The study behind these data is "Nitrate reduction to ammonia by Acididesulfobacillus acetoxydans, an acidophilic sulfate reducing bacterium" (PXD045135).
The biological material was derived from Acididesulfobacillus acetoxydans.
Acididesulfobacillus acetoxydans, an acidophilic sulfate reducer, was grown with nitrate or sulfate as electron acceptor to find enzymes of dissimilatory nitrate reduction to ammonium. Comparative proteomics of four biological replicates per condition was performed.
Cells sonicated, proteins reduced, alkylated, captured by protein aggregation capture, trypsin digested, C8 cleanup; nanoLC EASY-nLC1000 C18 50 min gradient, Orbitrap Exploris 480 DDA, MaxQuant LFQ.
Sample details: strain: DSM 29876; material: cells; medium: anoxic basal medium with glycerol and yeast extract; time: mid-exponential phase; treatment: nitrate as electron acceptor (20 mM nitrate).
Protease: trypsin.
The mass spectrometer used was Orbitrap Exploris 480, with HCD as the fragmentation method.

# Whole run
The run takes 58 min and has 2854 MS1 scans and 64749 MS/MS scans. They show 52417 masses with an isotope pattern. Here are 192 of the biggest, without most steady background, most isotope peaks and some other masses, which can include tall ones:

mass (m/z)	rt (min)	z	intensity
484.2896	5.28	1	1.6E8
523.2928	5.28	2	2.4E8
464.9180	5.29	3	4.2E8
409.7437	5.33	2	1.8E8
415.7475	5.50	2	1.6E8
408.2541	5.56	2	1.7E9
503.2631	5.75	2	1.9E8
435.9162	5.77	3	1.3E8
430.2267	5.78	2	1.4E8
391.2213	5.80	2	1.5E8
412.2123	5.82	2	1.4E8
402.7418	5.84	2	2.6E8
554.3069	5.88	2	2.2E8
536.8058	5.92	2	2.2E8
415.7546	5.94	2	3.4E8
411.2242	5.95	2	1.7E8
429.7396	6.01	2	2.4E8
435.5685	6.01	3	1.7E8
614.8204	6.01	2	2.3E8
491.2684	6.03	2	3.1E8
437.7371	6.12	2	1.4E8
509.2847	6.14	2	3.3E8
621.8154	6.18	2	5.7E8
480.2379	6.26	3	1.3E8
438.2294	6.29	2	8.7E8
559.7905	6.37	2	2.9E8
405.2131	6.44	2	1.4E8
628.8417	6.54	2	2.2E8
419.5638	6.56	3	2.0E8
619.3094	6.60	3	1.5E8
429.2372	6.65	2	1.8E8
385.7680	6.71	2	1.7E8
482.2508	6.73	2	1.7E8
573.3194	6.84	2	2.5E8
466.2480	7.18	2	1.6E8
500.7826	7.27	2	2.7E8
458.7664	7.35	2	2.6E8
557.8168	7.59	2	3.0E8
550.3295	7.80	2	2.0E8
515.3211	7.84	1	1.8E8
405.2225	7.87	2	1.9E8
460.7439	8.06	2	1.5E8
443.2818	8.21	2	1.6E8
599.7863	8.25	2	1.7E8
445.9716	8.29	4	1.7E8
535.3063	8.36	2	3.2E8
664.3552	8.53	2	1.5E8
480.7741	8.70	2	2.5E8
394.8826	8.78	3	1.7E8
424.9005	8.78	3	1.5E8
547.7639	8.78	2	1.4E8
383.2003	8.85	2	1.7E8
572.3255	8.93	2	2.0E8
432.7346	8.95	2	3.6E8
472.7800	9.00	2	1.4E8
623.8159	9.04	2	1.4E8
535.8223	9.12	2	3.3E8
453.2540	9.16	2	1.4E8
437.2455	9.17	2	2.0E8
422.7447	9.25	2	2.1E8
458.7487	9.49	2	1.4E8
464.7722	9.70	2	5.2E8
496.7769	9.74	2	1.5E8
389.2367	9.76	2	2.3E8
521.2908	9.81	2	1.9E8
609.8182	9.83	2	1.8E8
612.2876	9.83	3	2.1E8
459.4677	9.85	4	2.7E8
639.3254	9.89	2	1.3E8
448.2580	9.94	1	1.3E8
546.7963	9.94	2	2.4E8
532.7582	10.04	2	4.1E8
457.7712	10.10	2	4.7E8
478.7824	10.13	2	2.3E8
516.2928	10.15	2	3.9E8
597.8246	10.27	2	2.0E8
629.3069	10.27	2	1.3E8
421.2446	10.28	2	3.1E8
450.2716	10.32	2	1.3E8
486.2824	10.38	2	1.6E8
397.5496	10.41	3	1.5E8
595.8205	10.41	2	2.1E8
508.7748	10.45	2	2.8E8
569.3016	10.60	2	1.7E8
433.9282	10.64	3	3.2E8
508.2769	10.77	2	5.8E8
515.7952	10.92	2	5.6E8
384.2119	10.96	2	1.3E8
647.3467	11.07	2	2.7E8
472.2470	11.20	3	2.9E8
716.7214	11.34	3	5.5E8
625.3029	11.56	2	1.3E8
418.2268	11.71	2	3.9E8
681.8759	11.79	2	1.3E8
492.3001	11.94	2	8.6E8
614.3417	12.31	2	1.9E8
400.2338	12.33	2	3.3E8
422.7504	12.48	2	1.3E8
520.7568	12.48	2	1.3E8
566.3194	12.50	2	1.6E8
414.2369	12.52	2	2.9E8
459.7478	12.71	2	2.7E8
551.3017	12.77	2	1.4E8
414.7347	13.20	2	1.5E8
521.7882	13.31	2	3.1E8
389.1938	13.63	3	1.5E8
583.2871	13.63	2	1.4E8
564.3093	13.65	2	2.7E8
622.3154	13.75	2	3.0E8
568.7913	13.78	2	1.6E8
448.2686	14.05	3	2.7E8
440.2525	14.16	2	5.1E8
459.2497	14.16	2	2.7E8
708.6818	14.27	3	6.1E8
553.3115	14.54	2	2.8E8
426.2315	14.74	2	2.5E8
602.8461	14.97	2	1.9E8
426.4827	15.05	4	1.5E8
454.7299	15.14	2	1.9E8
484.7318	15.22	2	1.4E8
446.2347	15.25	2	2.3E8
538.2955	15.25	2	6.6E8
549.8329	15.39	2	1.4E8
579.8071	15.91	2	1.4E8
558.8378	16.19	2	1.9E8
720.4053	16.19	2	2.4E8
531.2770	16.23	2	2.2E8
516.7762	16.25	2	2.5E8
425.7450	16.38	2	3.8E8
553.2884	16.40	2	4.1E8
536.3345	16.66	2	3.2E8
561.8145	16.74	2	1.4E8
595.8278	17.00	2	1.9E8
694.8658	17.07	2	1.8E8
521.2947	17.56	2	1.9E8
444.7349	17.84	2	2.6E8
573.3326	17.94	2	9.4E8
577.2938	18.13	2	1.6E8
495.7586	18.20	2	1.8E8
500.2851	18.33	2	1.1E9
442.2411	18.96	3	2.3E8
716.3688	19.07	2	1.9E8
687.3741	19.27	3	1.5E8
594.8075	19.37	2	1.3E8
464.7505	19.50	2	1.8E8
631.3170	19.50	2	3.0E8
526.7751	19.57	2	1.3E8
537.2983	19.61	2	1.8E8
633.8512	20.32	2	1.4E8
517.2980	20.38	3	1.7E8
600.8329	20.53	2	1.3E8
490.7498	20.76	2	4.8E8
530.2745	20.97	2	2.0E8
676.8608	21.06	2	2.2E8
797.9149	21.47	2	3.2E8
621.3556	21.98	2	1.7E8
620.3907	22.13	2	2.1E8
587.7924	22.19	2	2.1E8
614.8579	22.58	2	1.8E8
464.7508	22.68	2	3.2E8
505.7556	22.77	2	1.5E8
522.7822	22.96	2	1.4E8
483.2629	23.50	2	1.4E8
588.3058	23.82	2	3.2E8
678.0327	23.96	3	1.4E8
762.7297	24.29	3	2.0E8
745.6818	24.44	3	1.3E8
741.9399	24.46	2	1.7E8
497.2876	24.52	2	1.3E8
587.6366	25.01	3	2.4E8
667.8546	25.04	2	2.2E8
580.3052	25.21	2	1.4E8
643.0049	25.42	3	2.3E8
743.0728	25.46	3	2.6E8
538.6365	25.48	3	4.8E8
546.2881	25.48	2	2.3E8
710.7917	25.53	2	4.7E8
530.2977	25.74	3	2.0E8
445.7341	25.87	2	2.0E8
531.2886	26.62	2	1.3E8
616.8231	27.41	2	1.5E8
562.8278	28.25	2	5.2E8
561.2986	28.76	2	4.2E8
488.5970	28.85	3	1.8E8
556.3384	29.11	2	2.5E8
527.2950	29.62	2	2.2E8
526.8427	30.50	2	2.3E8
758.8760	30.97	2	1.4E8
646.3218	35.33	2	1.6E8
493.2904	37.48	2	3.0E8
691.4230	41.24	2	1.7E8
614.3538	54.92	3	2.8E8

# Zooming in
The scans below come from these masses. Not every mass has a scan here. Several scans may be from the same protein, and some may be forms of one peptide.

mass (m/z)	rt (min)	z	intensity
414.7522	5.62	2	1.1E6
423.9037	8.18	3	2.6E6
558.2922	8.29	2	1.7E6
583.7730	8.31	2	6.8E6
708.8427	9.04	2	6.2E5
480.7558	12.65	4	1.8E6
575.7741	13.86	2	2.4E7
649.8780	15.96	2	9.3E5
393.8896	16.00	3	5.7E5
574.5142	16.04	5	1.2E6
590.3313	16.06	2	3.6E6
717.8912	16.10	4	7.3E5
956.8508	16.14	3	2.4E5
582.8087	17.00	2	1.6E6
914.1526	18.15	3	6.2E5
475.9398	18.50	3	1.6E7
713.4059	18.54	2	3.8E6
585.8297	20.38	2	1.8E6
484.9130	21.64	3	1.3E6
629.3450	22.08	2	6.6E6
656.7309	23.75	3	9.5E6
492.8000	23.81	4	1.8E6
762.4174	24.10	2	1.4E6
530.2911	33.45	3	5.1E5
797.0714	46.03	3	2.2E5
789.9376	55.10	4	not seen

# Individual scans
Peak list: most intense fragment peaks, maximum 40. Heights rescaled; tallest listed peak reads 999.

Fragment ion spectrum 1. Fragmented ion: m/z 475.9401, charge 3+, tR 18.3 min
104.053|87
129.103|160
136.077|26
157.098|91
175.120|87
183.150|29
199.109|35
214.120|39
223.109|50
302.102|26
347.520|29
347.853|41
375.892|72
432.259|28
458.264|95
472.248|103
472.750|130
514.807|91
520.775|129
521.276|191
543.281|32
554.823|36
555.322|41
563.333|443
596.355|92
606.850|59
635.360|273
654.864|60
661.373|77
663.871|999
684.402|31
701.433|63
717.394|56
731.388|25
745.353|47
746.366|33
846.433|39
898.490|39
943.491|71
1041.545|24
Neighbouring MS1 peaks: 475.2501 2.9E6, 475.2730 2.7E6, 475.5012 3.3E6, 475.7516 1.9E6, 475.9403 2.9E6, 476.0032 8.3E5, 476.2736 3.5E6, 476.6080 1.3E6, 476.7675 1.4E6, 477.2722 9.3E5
Peptide: VGGSPLYRPPGLGR [0.99]
Labelled peaks: a2 at 129.10, Imm-Y at 136.08, b2 at 157.10, y1 at 175.12, b3 at 214.12, y8++ at 458.26, y9++ at 514.81, y10-NH3++ at 554.82, y10-NH3++ isotope at 555.32, y10++ at 563.33, y6 at 596.36, y11++ at 606.85, y12++ at 635.36, y13-H2O++ at 654.86, y13++ at 663.87, y8-NH3 at 898.49
Probably mixed in: MALKDADLPPEGLDKER/4 at m/z 475.25, with y3 at 432.26, y6 at 717.39, y7 at 846.43, y8 at 943.49

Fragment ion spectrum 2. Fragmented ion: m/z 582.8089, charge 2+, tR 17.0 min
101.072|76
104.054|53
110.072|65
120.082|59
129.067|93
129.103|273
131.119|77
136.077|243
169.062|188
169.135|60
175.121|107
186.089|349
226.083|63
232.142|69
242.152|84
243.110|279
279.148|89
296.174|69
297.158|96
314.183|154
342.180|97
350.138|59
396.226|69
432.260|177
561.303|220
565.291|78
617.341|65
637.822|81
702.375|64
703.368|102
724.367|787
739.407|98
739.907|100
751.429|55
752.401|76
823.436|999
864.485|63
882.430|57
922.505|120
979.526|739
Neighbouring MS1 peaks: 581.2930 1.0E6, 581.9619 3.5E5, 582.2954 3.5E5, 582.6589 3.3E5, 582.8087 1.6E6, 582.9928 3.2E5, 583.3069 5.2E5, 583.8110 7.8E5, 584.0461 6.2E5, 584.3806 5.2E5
Peptide: GQGVVYESIGR [0.99]
Labelled peaks: Imm-Q at 101.07, Imm-Y at 136.08, b2-NH3 at 169.06, y1 at 175.12, b2 at 186.09, b3-NH3 at 226.08, y2 at 232.14, b3 at 243.11, a4 at 314.18, b4 at 342.18, y4 at 432.26, y5 at 561.30, y6 at 724.37, y7 at 823.44, y8 at 922.51, y9 at 979.53

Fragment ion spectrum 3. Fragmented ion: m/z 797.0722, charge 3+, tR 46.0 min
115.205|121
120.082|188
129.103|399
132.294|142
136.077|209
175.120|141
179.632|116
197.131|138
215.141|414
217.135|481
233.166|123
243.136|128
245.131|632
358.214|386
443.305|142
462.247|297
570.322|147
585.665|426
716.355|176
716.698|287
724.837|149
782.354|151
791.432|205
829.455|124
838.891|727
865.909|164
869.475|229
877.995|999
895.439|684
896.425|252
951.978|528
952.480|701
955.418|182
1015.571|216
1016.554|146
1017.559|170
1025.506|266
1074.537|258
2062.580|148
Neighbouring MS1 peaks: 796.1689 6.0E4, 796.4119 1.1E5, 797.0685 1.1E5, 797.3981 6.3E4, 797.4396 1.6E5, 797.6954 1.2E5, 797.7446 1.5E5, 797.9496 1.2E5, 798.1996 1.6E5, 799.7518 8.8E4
Peptide: EIPFLILDDLGAHNYTDWTR [0.99]
Labelled peaks: Imm-F at 120.08, Imm-Y at 136.08, y1 at 175.12, a2 at 215.14, b2 at 243.14, IPF internal at 358.21, y3 at 462.25, y12++ at 724.84, y13++ at 782.35, y14++ at 838.89, y15++ at 895.44, y16++ at 951.98, y16++ isotope at 952.48, y7 at 955.42, y17++ at 1025.51

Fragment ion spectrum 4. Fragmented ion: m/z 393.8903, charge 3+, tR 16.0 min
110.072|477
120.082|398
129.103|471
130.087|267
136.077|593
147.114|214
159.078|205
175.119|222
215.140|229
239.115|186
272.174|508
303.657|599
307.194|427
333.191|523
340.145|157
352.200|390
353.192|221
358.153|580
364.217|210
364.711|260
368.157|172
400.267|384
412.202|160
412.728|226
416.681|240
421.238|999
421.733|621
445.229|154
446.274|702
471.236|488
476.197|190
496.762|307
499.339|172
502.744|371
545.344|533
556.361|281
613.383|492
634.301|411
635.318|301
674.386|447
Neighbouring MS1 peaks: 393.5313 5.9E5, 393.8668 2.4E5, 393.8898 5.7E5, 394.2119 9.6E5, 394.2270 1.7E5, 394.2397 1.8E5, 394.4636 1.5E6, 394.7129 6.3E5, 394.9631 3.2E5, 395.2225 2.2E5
Peptide: THLPEGVLTGR [0.98]
Labelled peaks: Imm-H at 110.07, y1 at 175.12, b2 at 239.12, y3 at 333.19, b3 at 352.20, y4 at 446.27, y5 at 545.34, b6 at 635.32
Probably mixed in: GYHLYVGGNGGVKPR/4 at m/z 394.21, with y2 at 272.17, b3 at 358.15, y3 at 400.27, b4 at 471.24, y4 at 499.34, y5 at 556.36, y6 at 613.38, b5 at 634.30

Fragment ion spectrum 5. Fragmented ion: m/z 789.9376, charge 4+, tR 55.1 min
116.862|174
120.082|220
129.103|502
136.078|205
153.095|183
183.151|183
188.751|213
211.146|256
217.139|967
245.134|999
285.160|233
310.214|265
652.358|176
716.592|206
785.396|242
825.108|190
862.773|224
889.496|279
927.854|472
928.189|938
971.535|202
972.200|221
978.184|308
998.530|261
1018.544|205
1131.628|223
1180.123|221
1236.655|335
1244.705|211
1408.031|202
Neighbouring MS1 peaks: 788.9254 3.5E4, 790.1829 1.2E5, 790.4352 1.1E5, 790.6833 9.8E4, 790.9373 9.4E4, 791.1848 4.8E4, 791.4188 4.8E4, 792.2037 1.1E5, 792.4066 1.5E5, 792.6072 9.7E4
Peptide: MLMPLVITDEKLDQGLDILESALDKVEK [0.90]
Labelled peaks: y1-H2O at 129.10, PL-CO internal at 183.15, PL internal at 211.15, a2 at 217.14, b2 at 245.13, PLV internal at 310.21, y8 at 889.50, y25+++ at 927.85, y25+++ isotope at 928.19, y26+++ at 971.54, y9 at 1018.54, y10 at 1131.63, y21++ at 1180.12, y22++ at 1236.66, y11 at 1244.71

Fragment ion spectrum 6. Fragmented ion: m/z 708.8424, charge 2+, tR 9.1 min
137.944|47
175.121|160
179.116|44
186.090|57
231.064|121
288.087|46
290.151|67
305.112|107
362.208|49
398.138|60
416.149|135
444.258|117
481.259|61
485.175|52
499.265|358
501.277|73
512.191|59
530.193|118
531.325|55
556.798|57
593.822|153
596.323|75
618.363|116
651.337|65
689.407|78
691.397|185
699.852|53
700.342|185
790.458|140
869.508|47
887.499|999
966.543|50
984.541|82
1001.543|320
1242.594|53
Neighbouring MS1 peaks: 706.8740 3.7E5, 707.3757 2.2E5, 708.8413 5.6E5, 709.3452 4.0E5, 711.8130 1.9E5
Peptide: DDGQNPTASLKDR [0.99]
Labelled peaks: y1 at 175.12, GQ internal at 186.09, b2 at 231.06, b3 at 288.09, y2 at 290.15, b4-H2O at 398.14, b4 at 416.15, y8++ at 444.26, y9++ at 501.28, b5-H2O at 512.19, b5 at 530.19, y4 at 531.33, y10-NH3++ at 556.80, y11++ at 593.82, y5 at 618.36, y12++ at 651.34, y6 at 689.41, precursor-H2O++ at 699.85, precursor-NH3++ at 700.34, y7 at 790.46, y8-H2O at 869.51, y8 at 887.50, y9-NH3 at 984.54, y9 at 1001.54, b12 at 1242.59

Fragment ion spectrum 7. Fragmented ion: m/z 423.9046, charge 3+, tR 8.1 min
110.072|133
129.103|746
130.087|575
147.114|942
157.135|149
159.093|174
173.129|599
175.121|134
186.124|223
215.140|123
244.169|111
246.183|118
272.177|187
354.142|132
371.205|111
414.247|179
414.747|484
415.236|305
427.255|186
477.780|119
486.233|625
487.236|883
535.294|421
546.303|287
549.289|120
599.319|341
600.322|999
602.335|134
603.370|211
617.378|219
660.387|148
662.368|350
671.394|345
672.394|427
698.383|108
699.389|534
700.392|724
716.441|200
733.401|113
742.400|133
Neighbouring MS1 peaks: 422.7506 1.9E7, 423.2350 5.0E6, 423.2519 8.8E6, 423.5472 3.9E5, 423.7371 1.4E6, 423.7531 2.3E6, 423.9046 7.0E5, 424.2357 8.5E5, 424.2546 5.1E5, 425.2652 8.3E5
Peptide: SIDTHVSNLRK [0.99]
Labelled peaks: Imm-H at 110.07, y1-H2O at 129.10, y1-NH3 at 130.09, y1 at 147.11, a2 at 173.13, DTH internal at 354.14, y7++ at 427.26, y8++ at 477.78, y9++ at 535.29, y5 at 617.38, y6 at 716.44

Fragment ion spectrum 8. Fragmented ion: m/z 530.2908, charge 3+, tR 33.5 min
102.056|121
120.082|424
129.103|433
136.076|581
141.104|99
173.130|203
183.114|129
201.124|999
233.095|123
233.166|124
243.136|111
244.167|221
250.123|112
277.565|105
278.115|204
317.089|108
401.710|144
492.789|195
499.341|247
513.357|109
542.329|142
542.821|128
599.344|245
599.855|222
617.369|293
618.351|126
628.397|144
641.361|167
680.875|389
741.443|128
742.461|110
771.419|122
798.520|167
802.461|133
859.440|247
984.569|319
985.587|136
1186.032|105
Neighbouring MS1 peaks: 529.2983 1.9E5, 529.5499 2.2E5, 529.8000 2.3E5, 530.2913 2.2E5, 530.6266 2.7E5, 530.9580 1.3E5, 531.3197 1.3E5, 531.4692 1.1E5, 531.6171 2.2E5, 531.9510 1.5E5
Peptide: DLYNVGWIDRLPK [0.99]
Labelled peaks: y1-H2O at 129.10, Imm-Y at 136.08, a2 at 201.12, y2 at 244.17, y8++ at 492.79, y4 at 513.36, y9++ at 542.33, y10++ at 599.34, y11++ at 680.88, y8 at 984.57

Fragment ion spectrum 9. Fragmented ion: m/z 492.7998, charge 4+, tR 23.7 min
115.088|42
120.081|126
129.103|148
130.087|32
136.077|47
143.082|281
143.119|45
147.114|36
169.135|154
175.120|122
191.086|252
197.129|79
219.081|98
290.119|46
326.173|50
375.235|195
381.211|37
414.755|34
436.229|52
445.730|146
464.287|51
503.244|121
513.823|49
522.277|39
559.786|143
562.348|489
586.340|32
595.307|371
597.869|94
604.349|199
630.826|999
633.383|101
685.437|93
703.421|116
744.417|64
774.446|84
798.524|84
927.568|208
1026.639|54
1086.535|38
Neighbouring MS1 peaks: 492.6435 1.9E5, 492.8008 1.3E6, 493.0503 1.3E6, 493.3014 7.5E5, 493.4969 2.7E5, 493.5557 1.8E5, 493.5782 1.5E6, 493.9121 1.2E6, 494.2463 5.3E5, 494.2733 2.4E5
Peptide: KIGTFGVAAPVEIARPITK [0.99]
Labelled peaks: Imm-F at 120.08, y1-H2O at 129.10, y1-NH3 at 130.09, y1 at 147.11, PVE internal at 326.17, y10+++ at 375.24, y8++ at 464.29, y9++ at 513.82, y10++ at 562.35, b6-H2O at 586.34, y11++ at 597.87, b6 at 604.35, y12++ at 633.38, y6 at 685.44, b7 at 703.42, b8 at 774.45, y7 at 798.52, y8 at 927.57, y9 at 1026.64

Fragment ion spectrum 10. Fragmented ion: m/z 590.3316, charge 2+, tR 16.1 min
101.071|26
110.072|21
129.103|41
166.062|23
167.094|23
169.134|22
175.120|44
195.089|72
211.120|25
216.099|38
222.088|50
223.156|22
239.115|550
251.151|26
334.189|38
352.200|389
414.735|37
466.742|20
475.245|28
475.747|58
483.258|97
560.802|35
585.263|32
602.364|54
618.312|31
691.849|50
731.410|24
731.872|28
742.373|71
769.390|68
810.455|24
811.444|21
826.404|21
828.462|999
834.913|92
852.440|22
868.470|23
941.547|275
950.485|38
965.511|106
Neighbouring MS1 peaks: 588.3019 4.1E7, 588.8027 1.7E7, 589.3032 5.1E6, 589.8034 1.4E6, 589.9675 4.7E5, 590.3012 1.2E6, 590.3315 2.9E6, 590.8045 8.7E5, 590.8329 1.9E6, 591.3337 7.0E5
Same neutral mass as scan 4, at another charge and at about the same time. Shared peaks include that scan's b2, b3 and y1.
Peptide: THLPEGVLTGR [0.99]
Labelled peaks: Imm-H at 110.07, y1 at 175.12, a2 at 211.12, HL-CO internal at 223.16, b2 at 239.12, HL internal at 251.15, b3-H2O at 334.19, b3 at 352.20, y8++ at 414.74, y6 at 602.36, y7 at 731.41, y8-H2O at 810.46, y8 at 828.46, y9 at 941.55

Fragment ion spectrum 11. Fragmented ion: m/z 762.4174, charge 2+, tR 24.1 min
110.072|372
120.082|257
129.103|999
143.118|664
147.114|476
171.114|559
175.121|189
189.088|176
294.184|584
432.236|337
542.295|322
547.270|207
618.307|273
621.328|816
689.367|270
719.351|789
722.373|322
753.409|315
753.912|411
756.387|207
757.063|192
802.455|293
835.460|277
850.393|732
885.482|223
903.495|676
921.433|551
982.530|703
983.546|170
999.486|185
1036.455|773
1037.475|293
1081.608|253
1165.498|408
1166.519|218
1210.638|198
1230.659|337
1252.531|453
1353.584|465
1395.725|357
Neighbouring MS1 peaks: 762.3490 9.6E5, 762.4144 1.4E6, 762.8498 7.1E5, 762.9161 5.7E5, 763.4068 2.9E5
Peptide: KGQEVFLTPTEFK [0.99]
Labelled peaks: Imm-F at 120.08, y1-H2O at 129.10, y1 at 147.11, y2 at 294.18, b5 at 542.30, y5 at 621.33, b6 at 689.37, y6 at 722.37, precursor-H2O++ at 753.41, precursor-NH3++ at 753.91, b7 at 802.46, y7 at 835.46, b8-H2O at 885.48, b8 at 903.50, y8 at 982.53, y9 at 1081.61, y10 at 1210.64, b11 at 1230.66, y12 at 1395.73
Probably mixed in: AVTSEDAMTADWAR/2 at m/z 762.35, with b2 at 171.11, y1 at 175.12, y3 at 432.24, y4 at 547.27, y5 at 618.31, y6 at 719.35, y7 at 850.39, y8 at 921.43, y9 at 1036.46, y10 at 1165.50, y11 at 1252.53, y12 at 1353.58

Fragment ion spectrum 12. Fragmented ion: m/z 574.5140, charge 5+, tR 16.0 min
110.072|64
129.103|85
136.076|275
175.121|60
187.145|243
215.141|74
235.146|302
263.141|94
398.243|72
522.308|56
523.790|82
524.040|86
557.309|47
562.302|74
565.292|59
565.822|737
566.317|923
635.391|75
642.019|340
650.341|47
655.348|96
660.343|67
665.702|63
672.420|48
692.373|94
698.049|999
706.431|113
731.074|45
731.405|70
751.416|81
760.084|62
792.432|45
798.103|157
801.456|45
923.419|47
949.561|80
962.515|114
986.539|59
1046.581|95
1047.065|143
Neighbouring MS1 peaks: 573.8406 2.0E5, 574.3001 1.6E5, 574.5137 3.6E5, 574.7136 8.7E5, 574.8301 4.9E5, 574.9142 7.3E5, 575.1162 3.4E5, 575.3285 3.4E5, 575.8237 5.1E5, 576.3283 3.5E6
Peptide: YVTLNSVPAPHRLPAEHGQEGAQLRK [0.90]
Labelled peaks: Imm-H at 110.07, y1-H2O at 129.10, Imm-Y at 136.08, TL-CO internal at 187.15, TL internal at 215.14, a2 at 235.15, b2 at 263.14, y10++ at 562.30, y17+++ at 642.02, b6-H2O at 660.34, y18+++ at 665.70, y6 at 672.42, y19+++ at 698.05, y20+++ at 731.07, y20+++ isotope at 731.41, y21+++ at 760.08, y22+++ at 798.10, y7 at 801.46, y17++ at 962.52, y9 at 986.54, y19++ at 1046.58
Probably mixed in: QADKALAYLR/2 at m/z 574.83, with y1 at 175.12, y4 at 522.31, y5 at 635.39, y6 at 706.43, y8 at 949.56

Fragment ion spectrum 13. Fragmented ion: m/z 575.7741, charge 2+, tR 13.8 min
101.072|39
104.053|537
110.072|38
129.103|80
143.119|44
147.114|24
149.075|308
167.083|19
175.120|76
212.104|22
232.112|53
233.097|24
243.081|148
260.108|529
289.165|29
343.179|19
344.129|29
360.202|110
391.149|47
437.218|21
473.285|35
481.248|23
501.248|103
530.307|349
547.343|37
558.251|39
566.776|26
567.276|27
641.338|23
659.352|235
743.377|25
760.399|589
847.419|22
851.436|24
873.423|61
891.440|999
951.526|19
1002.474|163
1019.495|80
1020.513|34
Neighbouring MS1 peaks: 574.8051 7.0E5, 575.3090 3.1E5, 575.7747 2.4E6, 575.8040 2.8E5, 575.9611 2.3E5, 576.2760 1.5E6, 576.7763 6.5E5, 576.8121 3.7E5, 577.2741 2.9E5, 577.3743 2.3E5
Peptide: MQMTEGIANR [0.99]
Labelled peaks: Imm-Q at 101.07, Imm-M at 104.05, y1 at 175.12, a2 at 232.11, MT internal at 233.10, b2-NH3 at 243.08, b2 at 260.11, y2 at 289.17, y3 at 360.20, b3 at 391.15, y8-H2O++ at 437.22, y4 at 473.29, y9-H2O++ at 501.25, y5 at 530.31, y6-H2O at 641.34, y6 at 659.35, y7-NH3 at 743.38, y7 at 760.40, y8-H2O at 873.42, y8 at 891.44, y9-NH3 at 1002.47, y9 at 1019.50

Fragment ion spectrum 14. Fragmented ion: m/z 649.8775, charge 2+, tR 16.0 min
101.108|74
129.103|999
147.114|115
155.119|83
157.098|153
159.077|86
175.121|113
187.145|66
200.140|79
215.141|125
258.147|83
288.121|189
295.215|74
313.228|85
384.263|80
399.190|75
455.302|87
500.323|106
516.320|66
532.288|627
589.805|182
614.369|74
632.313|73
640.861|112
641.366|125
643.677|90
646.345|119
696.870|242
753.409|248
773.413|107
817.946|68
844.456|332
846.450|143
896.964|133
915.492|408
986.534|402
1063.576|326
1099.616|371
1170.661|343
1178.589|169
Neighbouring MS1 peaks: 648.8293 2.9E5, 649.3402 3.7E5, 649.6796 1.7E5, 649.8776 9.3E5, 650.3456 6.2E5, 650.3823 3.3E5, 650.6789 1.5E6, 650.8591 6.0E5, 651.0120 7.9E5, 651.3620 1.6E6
Peptide: KALAAAQELVER [0.99]
Labelled peaks: a1 at 101.11, y1 at 175.12, b2 at 200.14, b3-H2O at 295.22, b3 at 313.23, b4 at 384.26, b5 at 455.30, y4 at 516.32, precursor-H2O++ at 640.86, precursor-NH3++ at 641.37, y6 at 773.41, y7 at 844.46, y8 at 915.49, y9 at 986.53, y10 at 1099.62, y11 at 1170.66
Probably mixed in: GVTGEITIDPNTHNPQKK/3 at m/z 650.34, with y1 at 147.11, b2 at 157.10, b3 at 258.15, y4 at 500.32, y5 at 614.37, y9 at 1063.58

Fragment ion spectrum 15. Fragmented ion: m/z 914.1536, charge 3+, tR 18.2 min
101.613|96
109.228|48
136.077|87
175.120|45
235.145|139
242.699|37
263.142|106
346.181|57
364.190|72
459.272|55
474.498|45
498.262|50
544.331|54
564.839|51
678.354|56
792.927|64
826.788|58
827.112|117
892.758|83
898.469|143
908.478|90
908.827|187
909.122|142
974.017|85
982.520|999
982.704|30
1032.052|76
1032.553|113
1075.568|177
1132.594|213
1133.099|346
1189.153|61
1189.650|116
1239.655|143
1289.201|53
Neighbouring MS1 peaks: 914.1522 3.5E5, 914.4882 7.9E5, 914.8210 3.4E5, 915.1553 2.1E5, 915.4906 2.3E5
Against scan 12, this peptide measures about 128.09 Da lighter. Recurring here: that scan's b2. Moved by the same mass, divided by the ion's charge: that scan's y6 to 544.33 (y5 here), y10++ to 498.26 (y9++ here), y17++ to 898.47 (y16++ here), y19++ to 982.52 (y18++ here).
Peptide: YVTLNSVPAPHRLPAEHGQEGAQLR [0.90]
Labelled peaks: Imm-Y at 136.08, y1 at 175.12, a2 at 235.15, b2 at 263.14, b3-H2O at 346.18, b3 at 364.19, b4-H2O at 459.27, y9++ at 498.26, y5 at 544.33, b6 at 678.35, y16++ at 898.47, precursor-NH3+++ at 908.48, y18-NH3++ at 974.02, y18++ at 982.52, y19++ at 1032.05, y19++ isotope at 1032.55, y20++ at 1075.57, y21++ at 1132.59, y21++ isotope at 1133.10, y22++ at 1189.15, y22++ isotope at 1189.65, y23++ at 1239.66, y24++ at 1289.20

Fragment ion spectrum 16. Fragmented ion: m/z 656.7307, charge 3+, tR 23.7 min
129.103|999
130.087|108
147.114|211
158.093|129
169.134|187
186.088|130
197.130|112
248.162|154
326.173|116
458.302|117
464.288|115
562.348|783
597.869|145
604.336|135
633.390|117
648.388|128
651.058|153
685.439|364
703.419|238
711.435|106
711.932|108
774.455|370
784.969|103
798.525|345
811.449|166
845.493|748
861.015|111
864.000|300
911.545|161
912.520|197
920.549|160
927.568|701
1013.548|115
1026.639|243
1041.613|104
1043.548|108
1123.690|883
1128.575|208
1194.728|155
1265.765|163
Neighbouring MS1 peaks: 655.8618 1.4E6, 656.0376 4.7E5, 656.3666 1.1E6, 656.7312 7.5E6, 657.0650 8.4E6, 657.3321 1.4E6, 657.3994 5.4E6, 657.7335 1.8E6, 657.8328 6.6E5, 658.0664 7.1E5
Same neutral mass as scan 9, at another charge and at about the same time. Recurring here: that scan's y6, y7, y8, y8++, y9, y10++, y11++ and y12++.
Peptide: KIGTFGVAAPVEIARPITK [0.99]
Labelled peaks: y1-H2O at 129.10, y1-NH3 at 130.09, y1 at 147.11, PV-CO internal at 169.13, PV internal at 197.13, y2 at 248.16, PVE internal at 326.17, y4 at 458.30, y8++ at 464.29, y10++ at 562.35, y11++ at 597.87, y12++ at 633.39, precursor-NH3+++ at 651.06, y6 at 685.44, b7 at 703.42, y14++ at 711.44, y14++ isotope at 711.93, b8 at 774.46, y15++ at 784.97, y7 at 798.53, b9 at 845.49, b17++ at 861.02, y17++ at 864.00, b18++ at 911.55, y18++ at 920.55, y8 at 927.57, y9 at 1026.64, b11 at 1041.61, y10 at 1123.69, y11 at 1194.73, y12 at 1265.77
Probably mixed in: NADTTYFIVNR/2 at m/z 657.33, with b2 at 186.09, y5 at 648.39, y6 at 811.45, y8 at 1013.55, y9 at 1128.58

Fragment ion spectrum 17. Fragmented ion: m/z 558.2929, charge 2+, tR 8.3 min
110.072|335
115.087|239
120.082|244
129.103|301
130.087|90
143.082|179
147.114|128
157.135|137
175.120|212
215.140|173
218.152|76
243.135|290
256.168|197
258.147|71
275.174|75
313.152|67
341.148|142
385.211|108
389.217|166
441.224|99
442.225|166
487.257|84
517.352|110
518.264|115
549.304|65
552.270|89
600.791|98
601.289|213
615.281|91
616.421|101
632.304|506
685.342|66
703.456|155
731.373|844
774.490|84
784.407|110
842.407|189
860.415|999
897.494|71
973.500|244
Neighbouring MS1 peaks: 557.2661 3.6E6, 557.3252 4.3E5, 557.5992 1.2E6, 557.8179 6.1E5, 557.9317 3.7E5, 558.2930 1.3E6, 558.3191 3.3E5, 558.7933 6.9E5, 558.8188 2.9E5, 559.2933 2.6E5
Peptide: AAIEVNENQK [0.99]
Labelled peaks: a2 at 115.09, y1-H2O at 129.10, y1-NH3 at 130.09, b2 at 143.08, y1 at 147.11, IE-CO internal at 215.14, IE internal at 243.14, b3 at 256.17, y2-NH3 at 258.15, y2 at 275.17, b4 at 385.21, y3 at 389.22, y8++ at 487.26, y4 at 518.26, y5-NH3 at 615.28, y5 at 632.30, y6 at 731.37, y7-H2O at 842.41, y7 at 860.42, y8 at 973.50

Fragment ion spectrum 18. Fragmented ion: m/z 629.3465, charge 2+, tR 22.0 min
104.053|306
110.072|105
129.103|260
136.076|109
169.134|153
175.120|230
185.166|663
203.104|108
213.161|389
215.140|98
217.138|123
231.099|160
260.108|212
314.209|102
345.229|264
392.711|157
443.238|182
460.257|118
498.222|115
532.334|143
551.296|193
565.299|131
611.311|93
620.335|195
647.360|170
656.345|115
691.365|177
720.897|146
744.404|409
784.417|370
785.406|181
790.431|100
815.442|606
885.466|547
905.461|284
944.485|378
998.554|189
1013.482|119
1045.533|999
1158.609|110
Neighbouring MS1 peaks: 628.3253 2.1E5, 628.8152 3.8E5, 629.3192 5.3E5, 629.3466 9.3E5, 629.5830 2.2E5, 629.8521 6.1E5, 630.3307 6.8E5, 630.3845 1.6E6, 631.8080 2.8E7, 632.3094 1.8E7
Peptide: VLTEANGLDGLR [0.99]
Labelled peaks: y1 at 175.12, a2 at 185.17, TE-CO internal at 203.10, b2 at 213.16, LT internal at 215.14, TE internal at 231.10, b3 at 314.21, y3 at 345.23, y4 at 460.26, b6-NH3 at 611.31, y7 at 744.40, y8 at 815.44, y9 at 944.49, y10 at 1045.53, y11 at 1158.61

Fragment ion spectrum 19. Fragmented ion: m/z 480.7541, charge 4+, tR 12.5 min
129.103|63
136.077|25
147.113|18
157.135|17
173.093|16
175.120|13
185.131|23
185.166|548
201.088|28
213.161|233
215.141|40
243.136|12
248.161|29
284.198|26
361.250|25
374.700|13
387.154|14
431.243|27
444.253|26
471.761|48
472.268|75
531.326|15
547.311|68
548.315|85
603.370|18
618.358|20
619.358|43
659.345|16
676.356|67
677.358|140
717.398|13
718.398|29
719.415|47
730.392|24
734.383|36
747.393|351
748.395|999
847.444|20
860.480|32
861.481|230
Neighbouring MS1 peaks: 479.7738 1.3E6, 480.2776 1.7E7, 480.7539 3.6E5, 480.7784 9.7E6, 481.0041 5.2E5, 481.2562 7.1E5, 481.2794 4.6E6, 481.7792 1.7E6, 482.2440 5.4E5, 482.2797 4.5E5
Against scan 6, this peptide measures about 503.32 Da heavier. Recurring here: scan 6's y1, y4, y5 and y8++. Shifted by that mass: scan 6's b2 to 734.38 (b6 here).
Peptide: LYVKDDGQNPTASLKDR [0.90]
Labelled peaks: Imm-Y at 136.08, y1 at 175.12, y8++ at 444.25, y4 at 531.33, y5 at 618.36, b5 at 619.36, b6 at 734.38
Probably mixed in: VLAEGELTK/2 at m/z 480.28, with y1 at 147.11, b2 at 213.16, y2 at 248.16, b3 at 284.20, y3 at 361.25, y5 at 547.31, y6 at 676.36, y7 at 747.39, y8 at 860.48

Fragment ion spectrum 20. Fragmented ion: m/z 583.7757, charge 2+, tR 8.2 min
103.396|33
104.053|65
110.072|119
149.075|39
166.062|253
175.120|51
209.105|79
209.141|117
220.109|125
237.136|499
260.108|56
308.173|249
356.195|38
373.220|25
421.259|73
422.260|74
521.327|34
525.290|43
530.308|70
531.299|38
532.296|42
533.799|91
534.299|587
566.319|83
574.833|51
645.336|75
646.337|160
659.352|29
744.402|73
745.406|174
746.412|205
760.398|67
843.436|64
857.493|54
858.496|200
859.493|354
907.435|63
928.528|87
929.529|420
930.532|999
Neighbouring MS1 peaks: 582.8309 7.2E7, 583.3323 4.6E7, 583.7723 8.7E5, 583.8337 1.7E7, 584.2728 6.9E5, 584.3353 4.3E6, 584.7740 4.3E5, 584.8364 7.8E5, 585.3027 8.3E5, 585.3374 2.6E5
Against scan 13, the neutral mass is about 16.00 Da heavier. Shared peaks include scan 13's b2, y1, y5, y6 and y7. Moved by the same mass: that scan's y8 to 907.44.
Peptide: MQM[+15.9949]TEGIANR [0.90]
Labelled peaks: Imm-M at 104.05, y1 at 175.12, b2 at 260.11, y5 at 530.31, y6 at 659.35, y7 at 760.40, y8-CH4SO at 843.44, y8 at 907.44
Probably mixed in: VHALVNGTPTR/2 at m/z 582.83, with b2 at 237.14, b3 at 308.17, y3 at 373.22, b4 at 421.26, y6 at 645.34, y7 at 744.40, y8 at 857.49, y9 at 928.53

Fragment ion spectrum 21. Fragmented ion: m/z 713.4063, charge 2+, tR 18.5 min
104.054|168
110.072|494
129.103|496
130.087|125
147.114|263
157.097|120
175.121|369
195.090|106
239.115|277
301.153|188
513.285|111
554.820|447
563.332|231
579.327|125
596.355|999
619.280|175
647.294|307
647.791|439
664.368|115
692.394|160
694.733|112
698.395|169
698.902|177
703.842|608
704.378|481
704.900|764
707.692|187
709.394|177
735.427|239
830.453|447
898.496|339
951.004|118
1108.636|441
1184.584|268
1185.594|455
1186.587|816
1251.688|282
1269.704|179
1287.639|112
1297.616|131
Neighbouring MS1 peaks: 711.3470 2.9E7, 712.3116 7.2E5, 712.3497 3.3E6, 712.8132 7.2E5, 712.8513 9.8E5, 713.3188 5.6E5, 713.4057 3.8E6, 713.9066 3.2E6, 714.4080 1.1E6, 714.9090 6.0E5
The same neutral mass as scan 1, at another charge and at about the same time. Shared peaks include scan 1's b2, y1, y6 and y10++.
Peptide: VGGSPLYRPPGLGR [0.90]
Labelled peaks: a2 at 129.10, b2 at 157.10, y1 at 175.12, b4 at 301.15, y10-NH3++ at 554.82, y10++ at 563.33, y6-NH3 at 579.33, y6 at 596.36, precursor-NH3++ at 704.90, y7-NH3 at 735.43, b8 at 830.45, y8-NH3 at 898.50, y10-NH3 at 1108.64, b13 at 1251.69, y12 at 1269.70

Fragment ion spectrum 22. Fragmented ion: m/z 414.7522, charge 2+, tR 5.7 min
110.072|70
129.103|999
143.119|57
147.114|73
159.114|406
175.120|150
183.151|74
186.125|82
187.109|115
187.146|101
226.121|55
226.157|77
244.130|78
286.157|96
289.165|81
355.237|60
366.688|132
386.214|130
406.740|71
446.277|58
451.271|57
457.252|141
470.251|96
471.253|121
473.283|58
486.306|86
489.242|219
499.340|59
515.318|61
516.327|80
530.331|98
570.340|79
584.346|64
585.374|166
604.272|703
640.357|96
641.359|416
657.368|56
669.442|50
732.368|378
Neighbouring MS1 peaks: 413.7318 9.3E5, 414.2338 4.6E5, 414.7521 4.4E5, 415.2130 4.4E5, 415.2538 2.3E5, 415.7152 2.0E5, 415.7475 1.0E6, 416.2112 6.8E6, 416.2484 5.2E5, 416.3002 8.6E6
Peptide: unassigned

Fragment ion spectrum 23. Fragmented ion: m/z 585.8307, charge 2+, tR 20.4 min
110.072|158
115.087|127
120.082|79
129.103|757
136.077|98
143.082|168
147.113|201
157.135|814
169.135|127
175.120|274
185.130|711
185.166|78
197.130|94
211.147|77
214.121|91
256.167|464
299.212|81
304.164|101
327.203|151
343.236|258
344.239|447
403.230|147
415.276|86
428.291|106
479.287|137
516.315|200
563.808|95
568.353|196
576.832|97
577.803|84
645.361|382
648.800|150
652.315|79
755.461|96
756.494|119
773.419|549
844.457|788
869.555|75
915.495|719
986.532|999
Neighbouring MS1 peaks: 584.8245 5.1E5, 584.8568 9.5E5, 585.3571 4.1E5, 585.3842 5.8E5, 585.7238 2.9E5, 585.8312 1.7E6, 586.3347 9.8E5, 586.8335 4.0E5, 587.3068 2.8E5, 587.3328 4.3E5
Relative to scan 14, this peptide measures about 128.09 Da lighter. The peaks in common include scan 14's y1, y4, y6, y7, y8 and y9. Moved by the same mass: that scan's b3 to 185.13 (b2 here), b4 to 256.17 (b3 here), b5 to 327.20 (b4 here).
Peptide: ALAAAQELVER [0.99]
Labelled peaks: AA-CO internal at 115.09, AA internal at 143.08, a2 at 157.14, y1 at 175.12, b2 at 185.13, AAA internal at 214.12, b3 at 256.17, a4 at 299.21, y2 at 304.16, b4 at 327.20, y3 at 403.23, y4 at 516.32, y5 at 645.36, y6 at 773.42, y7 at 844.46, y8 at 915.50, y9 at 986.53

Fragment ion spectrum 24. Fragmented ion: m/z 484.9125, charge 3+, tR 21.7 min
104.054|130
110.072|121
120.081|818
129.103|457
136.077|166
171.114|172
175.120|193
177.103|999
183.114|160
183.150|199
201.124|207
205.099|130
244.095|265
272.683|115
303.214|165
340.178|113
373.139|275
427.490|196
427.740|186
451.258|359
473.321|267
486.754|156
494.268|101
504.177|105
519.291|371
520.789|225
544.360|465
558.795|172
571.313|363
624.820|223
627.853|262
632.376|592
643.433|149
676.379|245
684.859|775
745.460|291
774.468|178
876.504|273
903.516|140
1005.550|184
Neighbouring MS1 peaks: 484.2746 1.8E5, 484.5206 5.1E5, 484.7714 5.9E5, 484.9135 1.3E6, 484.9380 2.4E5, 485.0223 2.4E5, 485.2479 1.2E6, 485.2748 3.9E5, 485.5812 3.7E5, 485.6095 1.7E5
Peptide: GFDQEMILTDRK [0.99]
Labelled peaks: Imm-M at 104.05, Imm-F at 120.08, y1-H2O at 129.10, a2 at 177.10, b2 at 205.10, DQ internal at 244.10, y2 at 303.21, DQE internal at 373.14, y8-H2O++ at 494.27, DQEM internal at 504.18, y4 at 519.29, y9-NH3++ at 558.80, y10++ at 624.82, y5 at 632.38, y6 at 745.46, y7 at 876.50, y8 at 1005.55

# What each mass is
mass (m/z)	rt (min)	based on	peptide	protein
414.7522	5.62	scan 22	unassigned	-
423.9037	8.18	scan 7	SIDTHVSNLRK	Stage 0 sporulation protein A homolog (A0A8S0WDS8)
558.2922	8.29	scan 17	AAIEVNENQK	UDP-glucose 6-dehydrogenase (A0A8S0WR88)
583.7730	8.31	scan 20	MQM[+15.9949]TEGIANR	Methyl-accepting chemotaxis protein (MCP) signalling domain (A0A8S0Y064)
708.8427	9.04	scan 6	DDGQNPTASLKDR	Threonine synthase (A0A8S0WHY0)
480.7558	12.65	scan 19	LYVKDDGQNPTASLKDR	Threonine synthase (A0A8S0WHY0)
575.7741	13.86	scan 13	MQMTEGIANR	Methyl-accepting chemotaxis protein (MCP) signalling domain (A0A8S0Y064)
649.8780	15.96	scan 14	KALAAAQELVER	IstB-like ATP binding protein (A0A8S0Y3A3)
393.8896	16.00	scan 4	THLPEGVLTGR	accD
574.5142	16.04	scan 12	YVTLNSVPAPHRLPAEHGQEGAQLRK	accD
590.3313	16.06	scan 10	THLPEGVLTGR	accD
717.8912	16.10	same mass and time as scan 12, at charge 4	YVTLNSVPAPHRLPAEHGQEGAQLRK	accD
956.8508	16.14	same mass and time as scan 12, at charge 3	YVTLNSVPAPHRLPAEHGQEGAQLRK	accD
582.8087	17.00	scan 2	GQGVVYESIGR	UDP-glucose 6-dehydrogenase (A0A8S0WR88)
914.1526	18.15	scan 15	YVTLNSVPAPHRLPAEHGQEGAQLR	accD
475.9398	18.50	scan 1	VGGSPLYRPPGLGR	Threonine synthase (A0A8S0WHY0)
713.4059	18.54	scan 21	VGGSPLYRPPGLGR	Threonine synthase (A0A8S0WHY0)
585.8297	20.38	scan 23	ALAAAQELVER	IstB-like ATP binding protein (A0A8S0Y3A3)
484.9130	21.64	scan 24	GFDQEMILTDRK	UDP-glucose 6-dehydrogenase (A0A8S0WR88)
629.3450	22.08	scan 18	VLTEANGLDGLR	Stage 0 sporulation protein A homolog (A0A8S0WDS8)
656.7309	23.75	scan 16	KIGTFGVAAPVEIARPITK	Methyl-accepting chemotaxis protein (MCP) signalling domain (A0A8S0Y064)
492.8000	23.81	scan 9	KIGTFGVAAPVEIARPITK	Methyl-accepting chemotaxis protein (MCP) signalling domain (A0A8S0Y064)
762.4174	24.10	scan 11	KGQEVFLTPTEFK	Stage 0 sporulation protein A homolog (A0A8S0WDS8)
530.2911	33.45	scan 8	DLYNVGWIDRLPK	Threonine synthase (A0A8S0WHY0)
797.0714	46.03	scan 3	EIPFLILDDLGAHNYTDWTR	IstB-like ATP binding protein (A0A8S0Y3A3)
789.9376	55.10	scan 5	MLMPLVITDEKLDQGLDILESALDKVEK	a variant or close relative of 4-aminobutyrate aminotransferase (A0A8S0WAF0)

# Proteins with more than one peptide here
- Scans 1, 6, 8, 19 and 21: 4 peptides of Threonine synthase (DEACI_0294, A0A8S0WHY0). These scans cover residues 81-94, 101-117 and 256-268 of its 415 residues.
- Scans 2, 17 and 24: 3 peptides of UDP-glucose 6-dehydrogenase (DEACI_2094, A0A8S0WR88). These scans cover residues 185-196, 282-291 and 418-428 of its 461 residues.
- Scans 3, 14 and 23: 3 peptides of IstB-like ATP binding protein (DEACI_2525, A0A8S0Y3A3). These scans cover residues 116-127 and 198-217 of its 288 residues.
- Scans 4, 10, 12 and 15: 3 peptides of Acetyl-coenzyme A carboxylase carboxyl transferase subunit beta (accD, A0A8S0X670). These scans cover residues 11-36 and 118-128 of its 305 residues.
- Scans 7, 11 and 18: 3 peptides of Stage 0 sporulation protein A homolog (DEACI_0138, A0A8S0WDS8). These scans cover residues 29-40, 148-160 and 193-203 of its 229 residues.
- Scans 9, 13, 16 and 20: 2 peptides of Methyl-accepting chemotaxis protein (MCP) signalling domain (DEACI_0168, A0A8S0Y064). These scans cover residues 1-10 and 87-105 of its 285 residues.